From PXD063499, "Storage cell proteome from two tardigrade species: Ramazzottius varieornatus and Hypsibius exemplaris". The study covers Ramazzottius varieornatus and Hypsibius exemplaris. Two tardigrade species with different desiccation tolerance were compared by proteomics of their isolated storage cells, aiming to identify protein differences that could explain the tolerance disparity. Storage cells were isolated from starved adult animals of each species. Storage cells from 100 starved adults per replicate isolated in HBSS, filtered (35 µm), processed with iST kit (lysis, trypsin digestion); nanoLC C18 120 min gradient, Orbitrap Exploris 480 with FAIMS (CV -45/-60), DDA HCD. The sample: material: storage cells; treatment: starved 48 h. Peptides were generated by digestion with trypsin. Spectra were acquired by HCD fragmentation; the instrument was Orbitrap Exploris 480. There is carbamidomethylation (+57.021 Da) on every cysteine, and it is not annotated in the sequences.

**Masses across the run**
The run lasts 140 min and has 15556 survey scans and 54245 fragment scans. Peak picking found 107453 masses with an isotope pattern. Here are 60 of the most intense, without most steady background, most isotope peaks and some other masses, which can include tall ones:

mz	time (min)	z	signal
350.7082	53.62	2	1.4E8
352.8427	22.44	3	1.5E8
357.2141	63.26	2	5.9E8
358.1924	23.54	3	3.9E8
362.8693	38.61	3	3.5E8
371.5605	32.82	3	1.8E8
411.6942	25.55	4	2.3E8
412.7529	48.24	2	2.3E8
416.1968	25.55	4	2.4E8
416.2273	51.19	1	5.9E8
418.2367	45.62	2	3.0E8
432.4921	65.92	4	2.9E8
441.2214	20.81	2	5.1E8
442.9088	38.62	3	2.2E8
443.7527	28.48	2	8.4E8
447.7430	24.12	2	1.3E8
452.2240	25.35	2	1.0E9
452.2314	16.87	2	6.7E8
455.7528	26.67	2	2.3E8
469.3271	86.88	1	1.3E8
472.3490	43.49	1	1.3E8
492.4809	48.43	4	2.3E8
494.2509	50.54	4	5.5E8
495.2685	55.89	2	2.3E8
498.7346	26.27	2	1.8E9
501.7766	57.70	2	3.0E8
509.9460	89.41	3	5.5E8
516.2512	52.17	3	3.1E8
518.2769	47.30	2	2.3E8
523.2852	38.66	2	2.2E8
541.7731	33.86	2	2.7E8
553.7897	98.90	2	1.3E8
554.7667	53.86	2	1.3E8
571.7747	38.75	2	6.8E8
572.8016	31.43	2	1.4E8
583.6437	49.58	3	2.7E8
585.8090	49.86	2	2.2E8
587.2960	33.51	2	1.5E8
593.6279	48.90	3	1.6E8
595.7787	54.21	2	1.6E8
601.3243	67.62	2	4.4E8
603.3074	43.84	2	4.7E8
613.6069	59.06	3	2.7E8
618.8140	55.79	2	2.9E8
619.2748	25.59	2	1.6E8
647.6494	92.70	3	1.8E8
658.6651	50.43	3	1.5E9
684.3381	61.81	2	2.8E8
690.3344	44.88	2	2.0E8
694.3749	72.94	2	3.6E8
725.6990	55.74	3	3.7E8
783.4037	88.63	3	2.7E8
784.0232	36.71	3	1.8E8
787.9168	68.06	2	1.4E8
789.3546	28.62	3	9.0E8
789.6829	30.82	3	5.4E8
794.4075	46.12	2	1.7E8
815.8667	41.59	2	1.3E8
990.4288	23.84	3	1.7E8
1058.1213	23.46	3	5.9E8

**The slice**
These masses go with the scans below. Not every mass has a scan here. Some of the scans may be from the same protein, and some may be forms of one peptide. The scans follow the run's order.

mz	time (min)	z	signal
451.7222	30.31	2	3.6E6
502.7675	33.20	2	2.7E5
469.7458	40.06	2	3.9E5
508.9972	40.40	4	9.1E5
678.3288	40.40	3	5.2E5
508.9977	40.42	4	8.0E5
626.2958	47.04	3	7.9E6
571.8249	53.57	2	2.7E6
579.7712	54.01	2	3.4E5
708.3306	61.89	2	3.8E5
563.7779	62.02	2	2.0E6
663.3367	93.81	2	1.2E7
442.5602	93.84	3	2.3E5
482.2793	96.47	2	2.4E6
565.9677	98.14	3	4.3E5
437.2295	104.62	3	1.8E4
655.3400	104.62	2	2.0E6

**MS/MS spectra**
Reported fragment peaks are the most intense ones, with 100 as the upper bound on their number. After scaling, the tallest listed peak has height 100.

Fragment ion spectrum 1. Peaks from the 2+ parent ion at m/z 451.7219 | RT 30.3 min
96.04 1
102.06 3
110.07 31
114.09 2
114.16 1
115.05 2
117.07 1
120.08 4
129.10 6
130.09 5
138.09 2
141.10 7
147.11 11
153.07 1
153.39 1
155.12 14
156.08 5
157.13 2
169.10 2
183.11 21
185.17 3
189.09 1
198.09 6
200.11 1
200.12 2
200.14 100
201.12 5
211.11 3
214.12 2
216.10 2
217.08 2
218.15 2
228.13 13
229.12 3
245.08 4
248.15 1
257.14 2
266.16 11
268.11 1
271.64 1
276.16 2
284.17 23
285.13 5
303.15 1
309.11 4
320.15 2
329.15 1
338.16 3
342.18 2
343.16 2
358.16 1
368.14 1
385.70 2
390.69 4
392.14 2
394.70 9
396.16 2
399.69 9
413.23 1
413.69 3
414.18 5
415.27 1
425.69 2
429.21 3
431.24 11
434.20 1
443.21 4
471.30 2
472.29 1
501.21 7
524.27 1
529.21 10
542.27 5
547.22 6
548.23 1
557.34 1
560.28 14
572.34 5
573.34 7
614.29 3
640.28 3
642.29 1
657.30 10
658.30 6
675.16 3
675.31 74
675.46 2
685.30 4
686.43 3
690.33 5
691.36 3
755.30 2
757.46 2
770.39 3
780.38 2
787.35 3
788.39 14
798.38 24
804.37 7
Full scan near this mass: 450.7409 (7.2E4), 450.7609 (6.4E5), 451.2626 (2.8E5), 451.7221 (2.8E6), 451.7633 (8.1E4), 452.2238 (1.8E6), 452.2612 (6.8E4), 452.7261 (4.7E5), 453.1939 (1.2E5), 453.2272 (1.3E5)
Annotated peaks: 147.11: y1 +K, 284.17: y2 +H, 431.24: y3 +F, 560.28: y4 +E, 675.31: y5 +D, 338.16: y5++, 788.39: y6 +L, 394.70: y6++, 228.13: b2 +NL, 343.16: b3 +D, 129.10: y1-H2O, 130.09: y1-NH3, 266.16: y2-H2O, 413.23: y3-H2O, 542.27: y4-H2O, 271.64: y4-H2O++, 657.30: y5-H2O, 329.15: y5-H2O++, 770.39: y6-H2O, 385.70: y6-H2O++, 211.11: b2-NH3, 200.14: a2, 443.21: parent-NH3++, 201.12: int. LD-CO, 217.08: int. DE-CO, 229.12: int. LD, 245.08: int. DE, 257.14: int. FH-CO, 285.13: int. FH, 529.21: int. DEFH, 102.06: imm E, 110.07: imm H, 120.08: imm F
Proposed peptide: NLDEFHK (confident, 99%)
From: arginine kinase (RvY_03866-1, A0A1D1UWK8)

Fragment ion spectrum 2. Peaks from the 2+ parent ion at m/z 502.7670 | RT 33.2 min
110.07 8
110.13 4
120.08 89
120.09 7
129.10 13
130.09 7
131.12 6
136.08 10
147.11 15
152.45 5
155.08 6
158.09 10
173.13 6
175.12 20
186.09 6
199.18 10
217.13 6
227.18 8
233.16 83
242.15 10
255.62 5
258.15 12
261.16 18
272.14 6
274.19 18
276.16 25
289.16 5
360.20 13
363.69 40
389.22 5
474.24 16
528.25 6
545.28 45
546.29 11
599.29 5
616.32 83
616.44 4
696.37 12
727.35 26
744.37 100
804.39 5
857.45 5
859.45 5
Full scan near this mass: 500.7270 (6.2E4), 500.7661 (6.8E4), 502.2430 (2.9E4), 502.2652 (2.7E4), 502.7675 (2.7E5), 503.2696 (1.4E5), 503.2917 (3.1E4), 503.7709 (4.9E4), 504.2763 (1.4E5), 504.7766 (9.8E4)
Annotated peaks: 175.12: y1 +R, 289.16: y2 +N, 360.20: y3 +A, 474.24: y4 +N, 545.28: y5 +A, 616.32: y6 +A, 744.37: y7 +Q, 857.45: y8 +L, 261.16: b2 +FL, 389.22: b3 +Q, 158.09: y1-NH3, 272.14: y2-NH3, 528.25: y5-NH3, 599.29: y6-NH3, 727.35: y7-NH3, 233.16: a2, 186.09: int. AN, 242.15: int. LQ, 120.08: imm F
Proposed peptide: FLQAANANR (confident, 99%)
From: arginine kinase (RvY_03866-1, A0A1D1UWK8)

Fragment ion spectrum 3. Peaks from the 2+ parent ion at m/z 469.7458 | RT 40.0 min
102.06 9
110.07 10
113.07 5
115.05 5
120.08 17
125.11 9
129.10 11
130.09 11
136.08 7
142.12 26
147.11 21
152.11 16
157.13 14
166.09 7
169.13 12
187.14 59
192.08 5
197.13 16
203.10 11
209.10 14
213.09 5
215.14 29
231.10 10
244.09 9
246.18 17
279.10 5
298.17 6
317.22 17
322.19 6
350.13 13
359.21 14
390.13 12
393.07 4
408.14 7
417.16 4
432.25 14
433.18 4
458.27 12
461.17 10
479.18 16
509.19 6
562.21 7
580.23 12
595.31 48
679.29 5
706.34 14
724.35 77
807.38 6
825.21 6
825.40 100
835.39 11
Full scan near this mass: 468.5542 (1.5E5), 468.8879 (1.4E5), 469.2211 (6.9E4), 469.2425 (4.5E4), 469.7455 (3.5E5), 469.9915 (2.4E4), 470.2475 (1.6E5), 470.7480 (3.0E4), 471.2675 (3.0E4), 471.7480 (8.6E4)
Annotated peaks: 147.11: y1 +K, 246.18: y2 +V, 317.22: y3 +A, 432.25: y4 +D, 595.31: y5 +Y, 724.35: y6 +E, 825.40: y7 +T, 215.14: b2 +LT, 129.10: y1-H2O, 130.09: y1-NH3, 706.34: y6-H2O, 807.38: y7-H2O, 197.13: b2-H2O, 187.14: a2, 203.10: int. TE-CO, 213.09: int. TE-H2O, 231.10: int. TE, 279.10: int. YD, 350.13: int. YDA, 390.13: int. EYD-H2O, 408.14: int. EYD, 479.18: int. EYDA, 509.19: int. TEYD, 102.06: imm E, 136.08: imm Y
Proposed peptide: LTEYDAVK (confident, 99%)
From: arginine kinase (RvY_03866-1, A0A1D1UWK8)

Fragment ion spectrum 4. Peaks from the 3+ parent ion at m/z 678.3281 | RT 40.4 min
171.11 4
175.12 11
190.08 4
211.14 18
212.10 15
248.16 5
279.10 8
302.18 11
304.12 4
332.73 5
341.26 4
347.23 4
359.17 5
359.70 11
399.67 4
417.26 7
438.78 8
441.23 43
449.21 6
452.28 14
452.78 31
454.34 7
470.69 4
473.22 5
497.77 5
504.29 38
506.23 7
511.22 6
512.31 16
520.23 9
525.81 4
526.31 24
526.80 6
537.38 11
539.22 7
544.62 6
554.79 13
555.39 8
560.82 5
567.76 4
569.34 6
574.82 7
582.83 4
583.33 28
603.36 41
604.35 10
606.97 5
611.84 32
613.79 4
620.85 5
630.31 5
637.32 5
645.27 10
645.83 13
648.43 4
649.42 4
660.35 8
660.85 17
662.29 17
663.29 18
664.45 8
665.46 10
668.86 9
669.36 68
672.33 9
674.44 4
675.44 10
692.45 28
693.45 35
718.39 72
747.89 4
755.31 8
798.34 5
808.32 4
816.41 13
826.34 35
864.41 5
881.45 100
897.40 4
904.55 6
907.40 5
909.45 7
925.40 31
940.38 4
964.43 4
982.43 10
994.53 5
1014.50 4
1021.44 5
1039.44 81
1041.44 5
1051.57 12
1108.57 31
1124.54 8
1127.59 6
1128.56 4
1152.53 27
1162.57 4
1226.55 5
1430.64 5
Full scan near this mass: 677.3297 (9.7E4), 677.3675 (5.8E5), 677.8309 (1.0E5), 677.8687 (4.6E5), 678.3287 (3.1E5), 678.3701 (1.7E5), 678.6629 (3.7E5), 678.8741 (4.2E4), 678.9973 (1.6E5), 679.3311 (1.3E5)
Annotated peaks: 175.12: y1 +R, 417.26: y3 +NK, 504.29: y4 +S, 603.36: y5 +V, 302.18: y5++, 718.39: y6 +D, 359.70: y6++, 881.45: y7 +Y, 441.23: y7++, 994.53: y8 +I, 497.77: y8++, 1108.57: y10 +GG, 554.79: y10++, 747.89: y14++, 816.41: y15++ +H, 909.45: y17++ +GE, 630.31: y18+++ +A, 539.22: b6, 755.31: b8 +SE, 826.34: b9 +A, 925.40: b10 +V, 982.43: b11 +G, 1039.44: b12 +G, 520.23: b12++, 1152.53: b13 +I, 864.41: y7-NH3, 808.32: b9-H2O, 907.40: b10-H2O, 1021.44: b12-H2O, 511.22: b12-H2O++, 567.76: b13-H2O++, 798.34: a9, 897.40: a10, 1124.54: a13, 672.33: parent-H2O+++, 171.11: int. AV, 279.10: int. YD, 449.21: int. GIYD
Proposed peptide: GSAGEHSEAVGGIYDVSNKR (confident, 99%)
From: arginine kinase (RvY_03866-1, A0A1D1UWK8)

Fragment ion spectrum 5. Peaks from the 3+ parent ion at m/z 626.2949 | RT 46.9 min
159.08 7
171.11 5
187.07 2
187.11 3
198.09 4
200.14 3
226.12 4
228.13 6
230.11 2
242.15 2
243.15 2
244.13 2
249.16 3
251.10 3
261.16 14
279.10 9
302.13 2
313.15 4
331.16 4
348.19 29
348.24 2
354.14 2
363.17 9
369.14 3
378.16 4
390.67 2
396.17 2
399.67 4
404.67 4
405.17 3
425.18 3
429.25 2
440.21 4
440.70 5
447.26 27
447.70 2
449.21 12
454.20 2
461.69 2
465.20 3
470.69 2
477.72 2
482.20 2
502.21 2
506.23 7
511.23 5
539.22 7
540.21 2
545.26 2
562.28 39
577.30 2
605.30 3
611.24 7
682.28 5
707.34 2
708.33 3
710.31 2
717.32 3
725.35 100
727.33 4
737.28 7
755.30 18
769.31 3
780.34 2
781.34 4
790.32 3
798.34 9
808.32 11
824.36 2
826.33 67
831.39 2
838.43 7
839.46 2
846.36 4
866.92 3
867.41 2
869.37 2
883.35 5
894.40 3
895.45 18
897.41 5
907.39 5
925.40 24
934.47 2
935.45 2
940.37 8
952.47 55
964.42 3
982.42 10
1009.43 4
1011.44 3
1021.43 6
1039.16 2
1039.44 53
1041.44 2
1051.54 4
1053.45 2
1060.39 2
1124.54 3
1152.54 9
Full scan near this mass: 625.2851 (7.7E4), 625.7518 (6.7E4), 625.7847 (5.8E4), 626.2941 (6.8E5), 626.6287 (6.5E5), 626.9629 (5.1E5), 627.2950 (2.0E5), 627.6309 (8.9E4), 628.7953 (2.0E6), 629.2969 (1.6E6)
Against scan 4, this peptide measures about 156.10 Da lighter. Shared peaks include that scan's b6, b8, b9, b10, b11, b12 and b13. Moved by the same mass: scan 4's y3 to 261.16 (y2 here), y4 to 348.19 (y3 here), y5 to 447.26 (y4 here), y6 to 562.28 (y5 here), y7 to 725.35 (y6 here).
Annotated peaks: 261.16: y2 +NK, 348.19: y3 +S, 447.26: y4 +V, 562.28: y5 +D, 725.35: y6 +Y, 363.17: y6++, 838.43: y7 +I, 895.45: y8 +G, 952.47: y9 +G, 1051.54: y10 +V, 831.39: y16++, 866.92: y17++ +A, 539.22: b6, 755.30: b8 +SE, 826.33: b9 +A, 925.40: b10 +V, 982.42: b11 +G, 1039.44: b12 +G, 1152.54: b13 +I, 243.15: y2-H2O, 244.13: y2-NH3, 331.16: y3-NH3, 429.25: y4-H2O, 545.26: y5-NH3, 707.34: y6-H2O, 708.33: y6-NH3, 934.47: y9-H2O, 935.45: y9-NH3, 198.09: b3-H2O, 737.28: b8-H2O, 369.14: b8-H2O++, 808.32: b9-H2O, 404.67: b9-H2O++, 907.39: b10-H2O, 454.20: b10-H2O++, 964.42: b11-H2O, 1021.43: b12-H2O, 511.23: b12-H2O++, 798.34: a9, 897.41: a10, 1011.44: a12, 1124.54: a13, 159.08: int. SA, 171.11: int. AV, 187.07: int. GE, 187.11: int. VS, 228.13: int. AVG, 251.10: int. YD-CO, 279.10: int. YD, 302.13: int. DVS, 354.14: int. EHS, 378.16: int. YDV, 425.18: int. HSEA, 449.21: int. GIYD, 465.20: int. YDVS
Proposed peptide: GSAGEHSEAVGGIYDVSNK (confident, 99%)
From: arginine kinase (RvY_03866-1, A0A1D1UWK8)

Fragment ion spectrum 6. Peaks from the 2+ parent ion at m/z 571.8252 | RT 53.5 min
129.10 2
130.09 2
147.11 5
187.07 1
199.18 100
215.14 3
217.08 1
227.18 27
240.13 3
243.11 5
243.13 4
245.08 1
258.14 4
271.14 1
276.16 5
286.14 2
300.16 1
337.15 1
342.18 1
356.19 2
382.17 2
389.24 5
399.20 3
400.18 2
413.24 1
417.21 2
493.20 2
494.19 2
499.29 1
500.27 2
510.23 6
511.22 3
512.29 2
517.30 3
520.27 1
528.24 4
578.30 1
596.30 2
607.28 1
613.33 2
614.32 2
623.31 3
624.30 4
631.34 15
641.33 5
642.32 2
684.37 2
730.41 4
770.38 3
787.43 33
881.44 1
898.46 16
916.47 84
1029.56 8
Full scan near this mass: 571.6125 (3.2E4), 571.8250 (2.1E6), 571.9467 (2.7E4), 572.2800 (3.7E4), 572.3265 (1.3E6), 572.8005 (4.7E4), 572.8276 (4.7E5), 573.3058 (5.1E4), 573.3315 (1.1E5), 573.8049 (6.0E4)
Annotated peaks: 147.11: y1 +K, 276.16: y2 +E, 389.24: y3 +I, 517.30: y4 +Q, 631.34: y5 +N, 730.41: y6 +V, 787.43: y7 +G, 916.47: y8 +E, 1029.56: y9 +I, 227.18: b2 +LI, 413.24: b4 +EG, 129.10: y1-H2O, 130.09: y1-NH3, 258.14: y2-H2O, 499.29: y4-H2O, 500.27: y4-NH3, 613.33: y5-H2O, 614.32: y5-NH3, 898.46: y8-H2O, 199.18: a2, 187.07: int. EG, 215.14: int. IE-CO, 243.11: int. NQ, 243.13: int. IE, 271.14: int. GVN, 286.14: int. EGV, 300.16: int. IEG, 342.18: int. VNQ, 356.19: int. NQI, 399.20: int. GVNQ, 400.18: int. EGVN
Proposed peptide: LIEGVNQIEK (confident, 99%)
From: arginine kinase (RvY_03866-1, A0A1D1UWK8)

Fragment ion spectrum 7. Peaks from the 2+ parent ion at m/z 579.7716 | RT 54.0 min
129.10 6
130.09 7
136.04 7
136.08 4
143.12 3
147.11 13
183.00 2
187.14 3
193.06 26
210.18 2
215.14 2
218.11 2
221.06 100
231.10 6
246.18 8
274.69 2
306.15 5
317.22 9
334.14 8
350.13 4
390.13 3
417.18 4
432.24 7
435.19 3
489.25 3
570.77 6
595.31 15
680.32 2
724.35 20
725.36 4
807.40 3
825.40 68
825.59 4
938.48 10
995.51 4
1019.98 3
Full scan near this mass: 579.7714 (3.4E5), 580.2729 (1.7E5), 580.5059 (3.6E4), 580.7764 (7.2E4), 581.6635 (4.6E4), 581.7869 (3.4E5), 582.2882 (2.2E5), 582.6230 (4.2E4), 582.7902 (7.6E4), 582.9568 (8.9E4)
Against scan 3, this peptide measures about 220.05 Da heavier. Recurring here: that scan's y1, y2, y3, y4, y5, y6 and y7. Shifted by that mass: scan 3's b2 to 435.19 (b4 here).
Annotated peaks: 147.11: y1 +K, 246.18: y2 +V, 317.22: y3 +A, 432.24: y4 +D, 595.31: y5 +Y, 724.35: y6 +E, 825.40: y7 +T, 938.48: y8 +L, 995.51: y9 +G, 221.06: b2 +M[+31.9898]G, 334.14: b3 +L, 435.19: b4 +T, 129.10: y1-H2O, 130.09: y1-NH3, 807.40: y7-H2O, 489.25: y9-H2O++, 417.18: b4-H2O, 136.04: a1, 193.06: a2, 306.15: a3, 570.77: parent-H2O++, 187.14: int. LT-CO, 215.14: int. LT, 231.10: int. TE, 350.13: int. YDA, 136.08: imm Y
Proposed peptide: M[+31.9898]GLTEYDAVK (fairly confident, 90%)
From: arginine kinase (RvY_03866-1, A0A1D1UWK8)

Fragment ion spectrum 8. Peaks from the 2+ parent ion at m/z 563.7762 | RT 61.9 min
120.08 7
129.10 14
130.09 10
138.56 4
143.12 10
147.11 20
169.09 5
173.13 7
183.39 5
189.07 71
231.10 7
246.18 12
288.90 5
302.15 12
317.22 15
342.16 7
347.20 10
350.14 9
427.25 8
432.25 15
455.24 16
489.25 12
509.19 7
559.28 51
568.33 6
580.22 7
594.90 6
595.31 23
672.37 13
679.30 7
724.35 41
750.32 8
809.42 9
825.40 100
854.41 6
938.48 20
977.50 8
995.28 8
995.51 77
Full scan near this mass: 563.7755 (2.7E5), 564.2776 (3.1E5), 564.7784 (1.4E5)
Relative to scan 7, this peptide measures about 31.99 Da lighter. The peaks in common include that scan's y2, y3, y4, y5, y6, y7, y8 and y9. Shifted by that mass: scan 7's b2 to 189.07, b3 to 302.15.
Annotated peaks: 147.11: y1 +K, 246.18: y2 +V, 317.22: y3 +A, 432.25: y4 +D, 595.31: y5 +Y, 724.35: y6 +E, 825.40: y7 +T, 938.48: y8 +L, 995.51: y9 +G, 189.07: b2 +MG, 302.15: b3 +L, 129.10: y1-H2O, 130.09: y1-NH3, 977.50: y9-H2O, 489.25: y9-H2O++, 231.10: int. TE, 350.14: int. YDA, 509.19: int. TEYD
Proposed peptide: MGLTEYDAVK (confident, 99%)
From: arginine kinase (RvY_03866-1, A0A1D1UWK8)

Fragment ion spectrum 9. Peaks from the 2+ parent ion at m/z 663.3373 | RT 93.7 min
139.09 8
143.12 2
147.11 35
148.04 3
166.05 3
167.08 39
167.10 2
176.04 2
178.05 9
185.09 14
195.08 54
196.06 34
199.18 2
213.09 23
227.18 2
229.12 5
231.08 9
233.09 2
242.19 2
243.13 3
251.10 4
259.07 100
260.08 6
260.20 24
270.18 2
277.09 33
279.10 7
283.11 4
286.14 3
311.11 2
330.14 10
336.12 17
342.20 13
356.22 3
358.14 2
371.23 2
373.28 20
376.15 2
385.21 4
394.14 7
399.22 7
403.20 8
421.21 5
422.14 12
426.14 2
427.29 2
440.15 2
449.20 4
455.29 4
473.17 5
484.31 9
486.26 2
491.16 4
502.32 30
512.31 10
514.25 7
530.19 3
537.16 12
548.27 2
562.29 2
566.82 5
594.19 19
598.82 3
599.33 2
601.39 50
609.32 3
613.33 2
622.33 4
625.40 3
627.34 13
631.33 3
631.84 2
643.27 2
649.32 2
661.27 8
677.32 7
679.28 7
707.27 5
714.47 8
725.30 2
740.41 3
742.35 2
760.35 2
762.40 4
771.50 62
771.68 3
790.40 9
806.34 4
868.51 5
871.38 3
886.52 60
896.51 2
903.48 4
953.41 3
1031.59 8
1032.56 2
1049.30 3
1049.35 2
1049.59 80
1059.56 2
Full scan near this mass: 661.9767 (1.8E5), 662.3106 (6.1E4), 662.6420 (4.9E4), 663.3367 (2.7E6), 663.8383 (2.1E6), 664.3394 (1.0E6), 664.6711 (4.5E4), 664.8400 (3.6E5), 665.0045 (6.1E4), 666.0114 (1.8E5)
Annotated peaks: 147.11: y1 +K, 260.20: y2 +I, 373.28: y3 +L, 502.32: y4 +E, 601.39: y5 +V, 714.47: y6 +I, 771.50: y7 +G, 886.52: y8 +D, 1049.59: y9 +Y, 598.82: y10++ +M[+15.9949], 277.09: b2 +EM[+15.9949], 440.15: b3 +Y, 242.19: y2-H2O, 484.31: y4-H2O, 868.51: y8-H2O, 1032.56: y9-NH3, 566.82: y10-CH4SO++, 213.09: b2-CH4SO, 259.07: b2-H2O, 376.15: b3-CH4SO, 422.14: b3-H2O, 537.16: b4-H2O, 594.19: b5-H2O, 707.27: b6-H2O, 760.35: b7-CH4SO, 806.34: b7-H2O, 199.18: int. LI-CO, 227.18: int. LI, 229.12: int. VE, 243.13: int. EL, 251.10: int. YD-CO, 270.18: int. GIV, 279.10: int. YD, 283.11: int. M[+15.9949]Y-CO, 286.14: int. DGI, 311.11: int. M[+15.9949]Y, 336.12: int. YDG, 342.20: int. IVE, 356.22: int. ELI, 385.21: int. DGIV, 399.22: int. GIVE, 449.20: int. YDGI, 455.29: int. IVEL
Proposed peptide: EM[+15.9949]YDGIVELIK (confident, 99%)
From: arginine kinase (RvY_03866-1, A0A1D1UWK8)

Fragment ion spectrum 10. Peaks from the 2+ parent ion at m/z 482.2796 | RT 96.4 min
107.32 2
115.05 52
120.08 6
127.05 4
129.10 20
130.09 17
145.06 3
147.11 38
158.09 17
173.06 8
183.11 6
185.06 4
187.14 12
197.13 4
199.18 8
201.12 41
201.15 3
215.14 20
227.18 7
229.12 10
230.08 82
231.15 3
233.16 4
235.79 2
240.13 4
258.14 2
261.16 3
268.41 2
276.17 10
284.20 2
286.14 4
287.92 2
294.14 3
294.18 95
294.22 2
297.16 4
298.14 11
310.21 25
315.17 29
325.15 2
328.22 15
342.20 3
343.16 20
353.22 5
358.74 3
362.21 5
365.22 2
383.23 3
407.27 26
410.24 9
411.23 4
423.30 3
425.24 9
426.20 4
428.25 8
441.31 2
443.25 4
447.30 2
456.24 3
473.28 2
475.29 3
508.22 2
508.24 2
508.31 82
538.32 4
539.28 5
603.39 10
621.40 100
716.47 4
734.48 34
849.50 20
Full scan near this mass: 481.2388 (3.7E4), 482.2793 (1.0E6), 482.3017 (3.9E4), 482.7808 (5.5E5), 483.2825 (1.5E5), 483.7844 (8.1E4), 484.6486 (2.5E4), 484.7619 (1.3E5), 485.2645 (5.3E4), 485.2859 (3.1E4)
Annotated peaks: 147.11: y1 +K, 294.18: y2 +F, 407.27: y3 +I, 508.31: y4 +T, 621.40: y5 +L, 734.48: y6 +L, 849.50: y7 +D, 115.05: b2 +GG, 230.08: b3 +D, 343.16: b4 +L, 456.24: b5 +L, 129.10: y1-H2O, 130.09: y1-NH3, 276.17: y2-H2O, 603.39: y5-H2O, 716.47: y6-H2O, 358.74: y6-H2O++, 325.15: b4-H2O, 539.28: b6-H2O, 315.17: a4, 428.25: a5, 473.28: parent-H2O++, 145.06: int. GD-CO, 173.06: int. GD, 187.14: int. LT-CO, 197.13: int. LT-H2O, 199.18: int. LL-CO, 201.12: int. DL-CO, 215.14: int. LT, 227.18: int. LL, 229.12: int. DL, 233.16: int. IF-CO, 261.16: int. IF, 286.14: int. GDL, 310.21: int. LLT-H2O, 328.22: int. LLT, 342.20: int. DLL, 362.21: int. TIF, 441.31: int. LLTI, 443.25: int. DLLT, 475.29: int. LTIF, 120.08: imm F
Proposed peptide: GGDLLTIFK (confident, 99%)
From: arginine kinase (RvY_03866-1, A0A1D1UWK8)

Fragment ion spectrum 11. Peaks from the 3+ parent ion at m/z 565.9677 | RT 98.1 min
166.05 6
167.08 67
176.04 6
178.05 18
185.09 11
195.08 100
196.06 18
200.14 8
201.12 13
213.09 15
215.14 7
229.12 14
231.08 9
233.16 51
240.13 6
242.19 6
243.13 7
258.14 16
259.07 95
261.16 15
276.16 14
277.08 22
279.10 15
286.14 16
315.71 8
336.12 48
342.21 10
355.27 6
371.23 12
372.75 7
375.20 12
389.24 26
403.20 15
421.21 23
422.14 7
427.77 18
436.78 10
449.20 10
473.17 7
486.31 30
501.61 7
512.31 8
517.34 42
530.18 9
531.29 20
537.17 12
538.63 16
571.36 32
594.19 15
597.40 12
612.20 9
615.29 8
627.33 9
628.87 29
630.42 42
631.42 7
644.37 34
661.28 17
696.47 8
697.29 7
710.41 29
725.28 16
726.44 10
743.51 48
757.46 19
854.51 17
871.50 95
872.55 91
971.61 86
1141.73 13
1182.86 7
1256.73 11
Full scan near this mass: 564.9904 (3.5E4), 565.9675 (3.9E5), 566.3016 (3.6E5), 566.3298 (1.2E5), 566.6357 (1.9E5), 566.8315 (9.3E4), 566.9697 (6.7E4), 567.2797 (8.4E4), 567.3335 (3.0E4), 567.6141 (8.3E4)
Compared with scan 9, the neutral mass is about 370.22 Da heavier. Shared peaks include that scan's b2. Moved by the same mass: that scan's y1 to 517.34 (y4 here), y2 to 630.42 (y5 here), y3 to 743.51 (y6 here), y4 to 872.55 (y7 here), y5 to 971.61 (y8 here).
Annotated peaks: 276.16: y2 +EK, 389.24: y3 +L, 517.34: y4 +K, 630.42: y5 +I, 315.71: y5++, 743.51: y6 +L, 872.55: y7 +E, 436.78: y7++, 971.61: y8 +V, 486.31: y8++, 1141.73: y10 +GI, 571.36: y10++, 1256.73: y11 +D, 628.87: y11++, 710.41: y12++ +Y, 277.08: b2 +EM[+15.9949], 612.20: b5 +YDG, 725.28: b6 +I, 258.14: y2-H2O, 371.23: y3-H2O, 427.77: y7-H2O++, 213.09: b2-CH4SO, 259.07: b2-H2O, 422.14: b3-H2O, 537.17: b4-H2O, 594.19: b5-H2O, 661.28: b6-CH4SO, 697.29: a6, 201.12: int. VE-CO, 215.14: int. EL-CO, 229.12: int. VE, 242.19: int. IK, 243.13: int. EL, 279.10: int. YD, 286.14: int. DGI, 336.12: int. YDG, 342.21: int. IVE, 449.20: int. YDGI
Proposed peptide: EM[+15.9949]YDGIVELIKLEK (confident, 99%)
From: arginine kinase (RvY_03866-1, A0A1D1UWK8)

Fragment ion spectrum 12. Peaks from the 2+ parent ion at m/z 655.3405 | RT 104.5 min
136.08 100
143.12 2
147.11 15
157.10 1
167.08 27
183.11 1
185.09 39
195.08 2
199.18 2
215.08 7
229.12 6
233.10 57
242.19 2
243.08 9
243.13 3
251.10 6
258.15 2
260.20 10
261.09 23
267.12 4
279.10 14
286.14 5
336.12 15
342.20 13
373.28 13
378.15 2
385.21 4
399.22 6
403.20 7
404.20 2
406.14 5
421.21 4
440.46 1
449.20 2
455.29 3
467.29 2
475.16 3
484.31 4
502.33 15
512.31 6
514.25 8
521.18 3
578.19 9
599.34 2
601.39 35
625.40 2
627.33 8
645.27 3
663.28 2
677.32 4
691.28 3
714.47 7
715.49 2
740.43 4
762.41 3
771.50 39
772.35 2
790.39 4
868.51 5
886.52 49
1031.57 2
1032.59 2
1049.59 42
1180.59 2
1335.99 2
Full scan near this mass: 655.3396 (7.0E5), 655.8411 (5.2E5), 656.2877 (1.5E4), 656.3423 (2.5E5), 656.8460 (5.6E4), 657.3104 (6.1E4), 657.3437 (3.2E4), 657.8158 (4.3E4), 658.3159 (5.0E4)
Compared with scan 9, this peptide measures about 15.99 Da lighter. Shared peaks include scan 9's y2, y3, y4, y5, y6, y7, y8 and y9. Moved by the same mass: scan 9's b2 to 261.09.
Annotated peaks: 147.11: y1 +K, 260.20: y2 +I, 373.28: y3 +L, 502.33: y4 +E, 601.39: y5 +V, 714.47: y6 +I, 771.50: y7 +G, 886.52: y8 +D, 1049.59: y9 +Y, 261.09: b2 +EM, 242.19: y2-H2O, 484.31: y4-H2O, 868.51: y8-H2O, 1031.57: y9-H2O, 243.08: b2-H2O, 406.14: b3-H2O, 521.18: b4-H2O, 578.19: b5-H2O, 691.28: b6-H2O, 233.10: a2, 229.12: int. VE, 243.13: int. EL, 251.10: int. YD-CO, 279.10: int. YD, 286.14: int. DGI, 336.12: int. YDG, 342.20: int. IVE, 385.21: int. DGIV, 399.22: int. GIVE, 449.20: int. YDGI, 455.29: int. IVEL, 136.08: imm Y
Proposed peptide: EMYDGIVELIK (confident, 99%)
From: arginine kinase (RvY_03866-1, A0A1D1UWK8)

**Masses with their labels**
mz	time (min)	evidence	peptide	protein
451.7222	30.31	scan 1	NLDEFHK	arginine kinase (A0A1D1UWK8)
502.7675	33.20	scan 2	FLQAANANR	arginine kinase (A0A1D1UWK8)
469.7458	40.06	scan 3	LTEYDAVK	arginine kinase (A0A1D1UWK8)
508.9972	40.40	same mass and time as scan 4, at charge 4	GSAGEHSEAVGGIYDVSNKR	arginine kinase (A0A1D1UWK8)
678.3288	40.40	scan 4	GSAGEHSEAVGGIYDVSNKR	arginine kinase (A0A1D1UWK8)
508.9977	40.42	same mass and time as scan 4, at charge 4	GSAGEHSEAVGGIYDVSNKR	arginine kinase (A0A1D1UWK8)
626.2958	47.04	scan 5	GSAGEHSEAVGGIYDVSNK	arginine kinase (A0A1D1UWK8)
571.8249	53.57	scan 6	LIEGVNQIEK	arginine kinase (A0A1D1UWK8)
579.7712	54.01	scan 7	M[+31.9898]GLTEYDAVK	arginine kinase (A0A1D1UWK8)
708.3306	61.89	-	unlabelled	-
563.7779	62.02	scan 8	MGLTEYDAVK	arginine kinase (A0A1D1UWK8)
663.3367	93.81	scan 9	EM[+15.9949]YDGIVELIK	arginine kinase (A0A1D1UWK8)
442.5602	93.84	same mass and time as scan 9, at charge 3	EM[+15.9949]YDGIVELIK	arginine kinase (A0A1D1UWK8)
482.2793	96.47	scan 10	GGDLLTIFK	arginine kinase (A0A1D1UWK8)
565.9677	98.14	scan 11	EM[+15.9949]YDGIVELIKLEK	arginine kinase (A0A1D1UWK8)
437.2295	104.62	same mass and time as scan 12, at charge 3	EMYDGIVELIK	arginine kinase (A0A1D1UWK8)
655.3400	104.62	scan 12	EMYDGIVELIK	arginine kinase (A0A1D1UWK8)

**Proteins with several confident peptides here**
- Scans 1, 2, 3, 4, 5, 6, 7, 8, 9, 10, 11 and 12: 10 peptides of arginine kinase (RvY_03866-1, A0A1D1UWK8). These scans cover residues 199-207, 241-249, 251-260, 298-304, 315-334 and 336-359 of its 364 residues.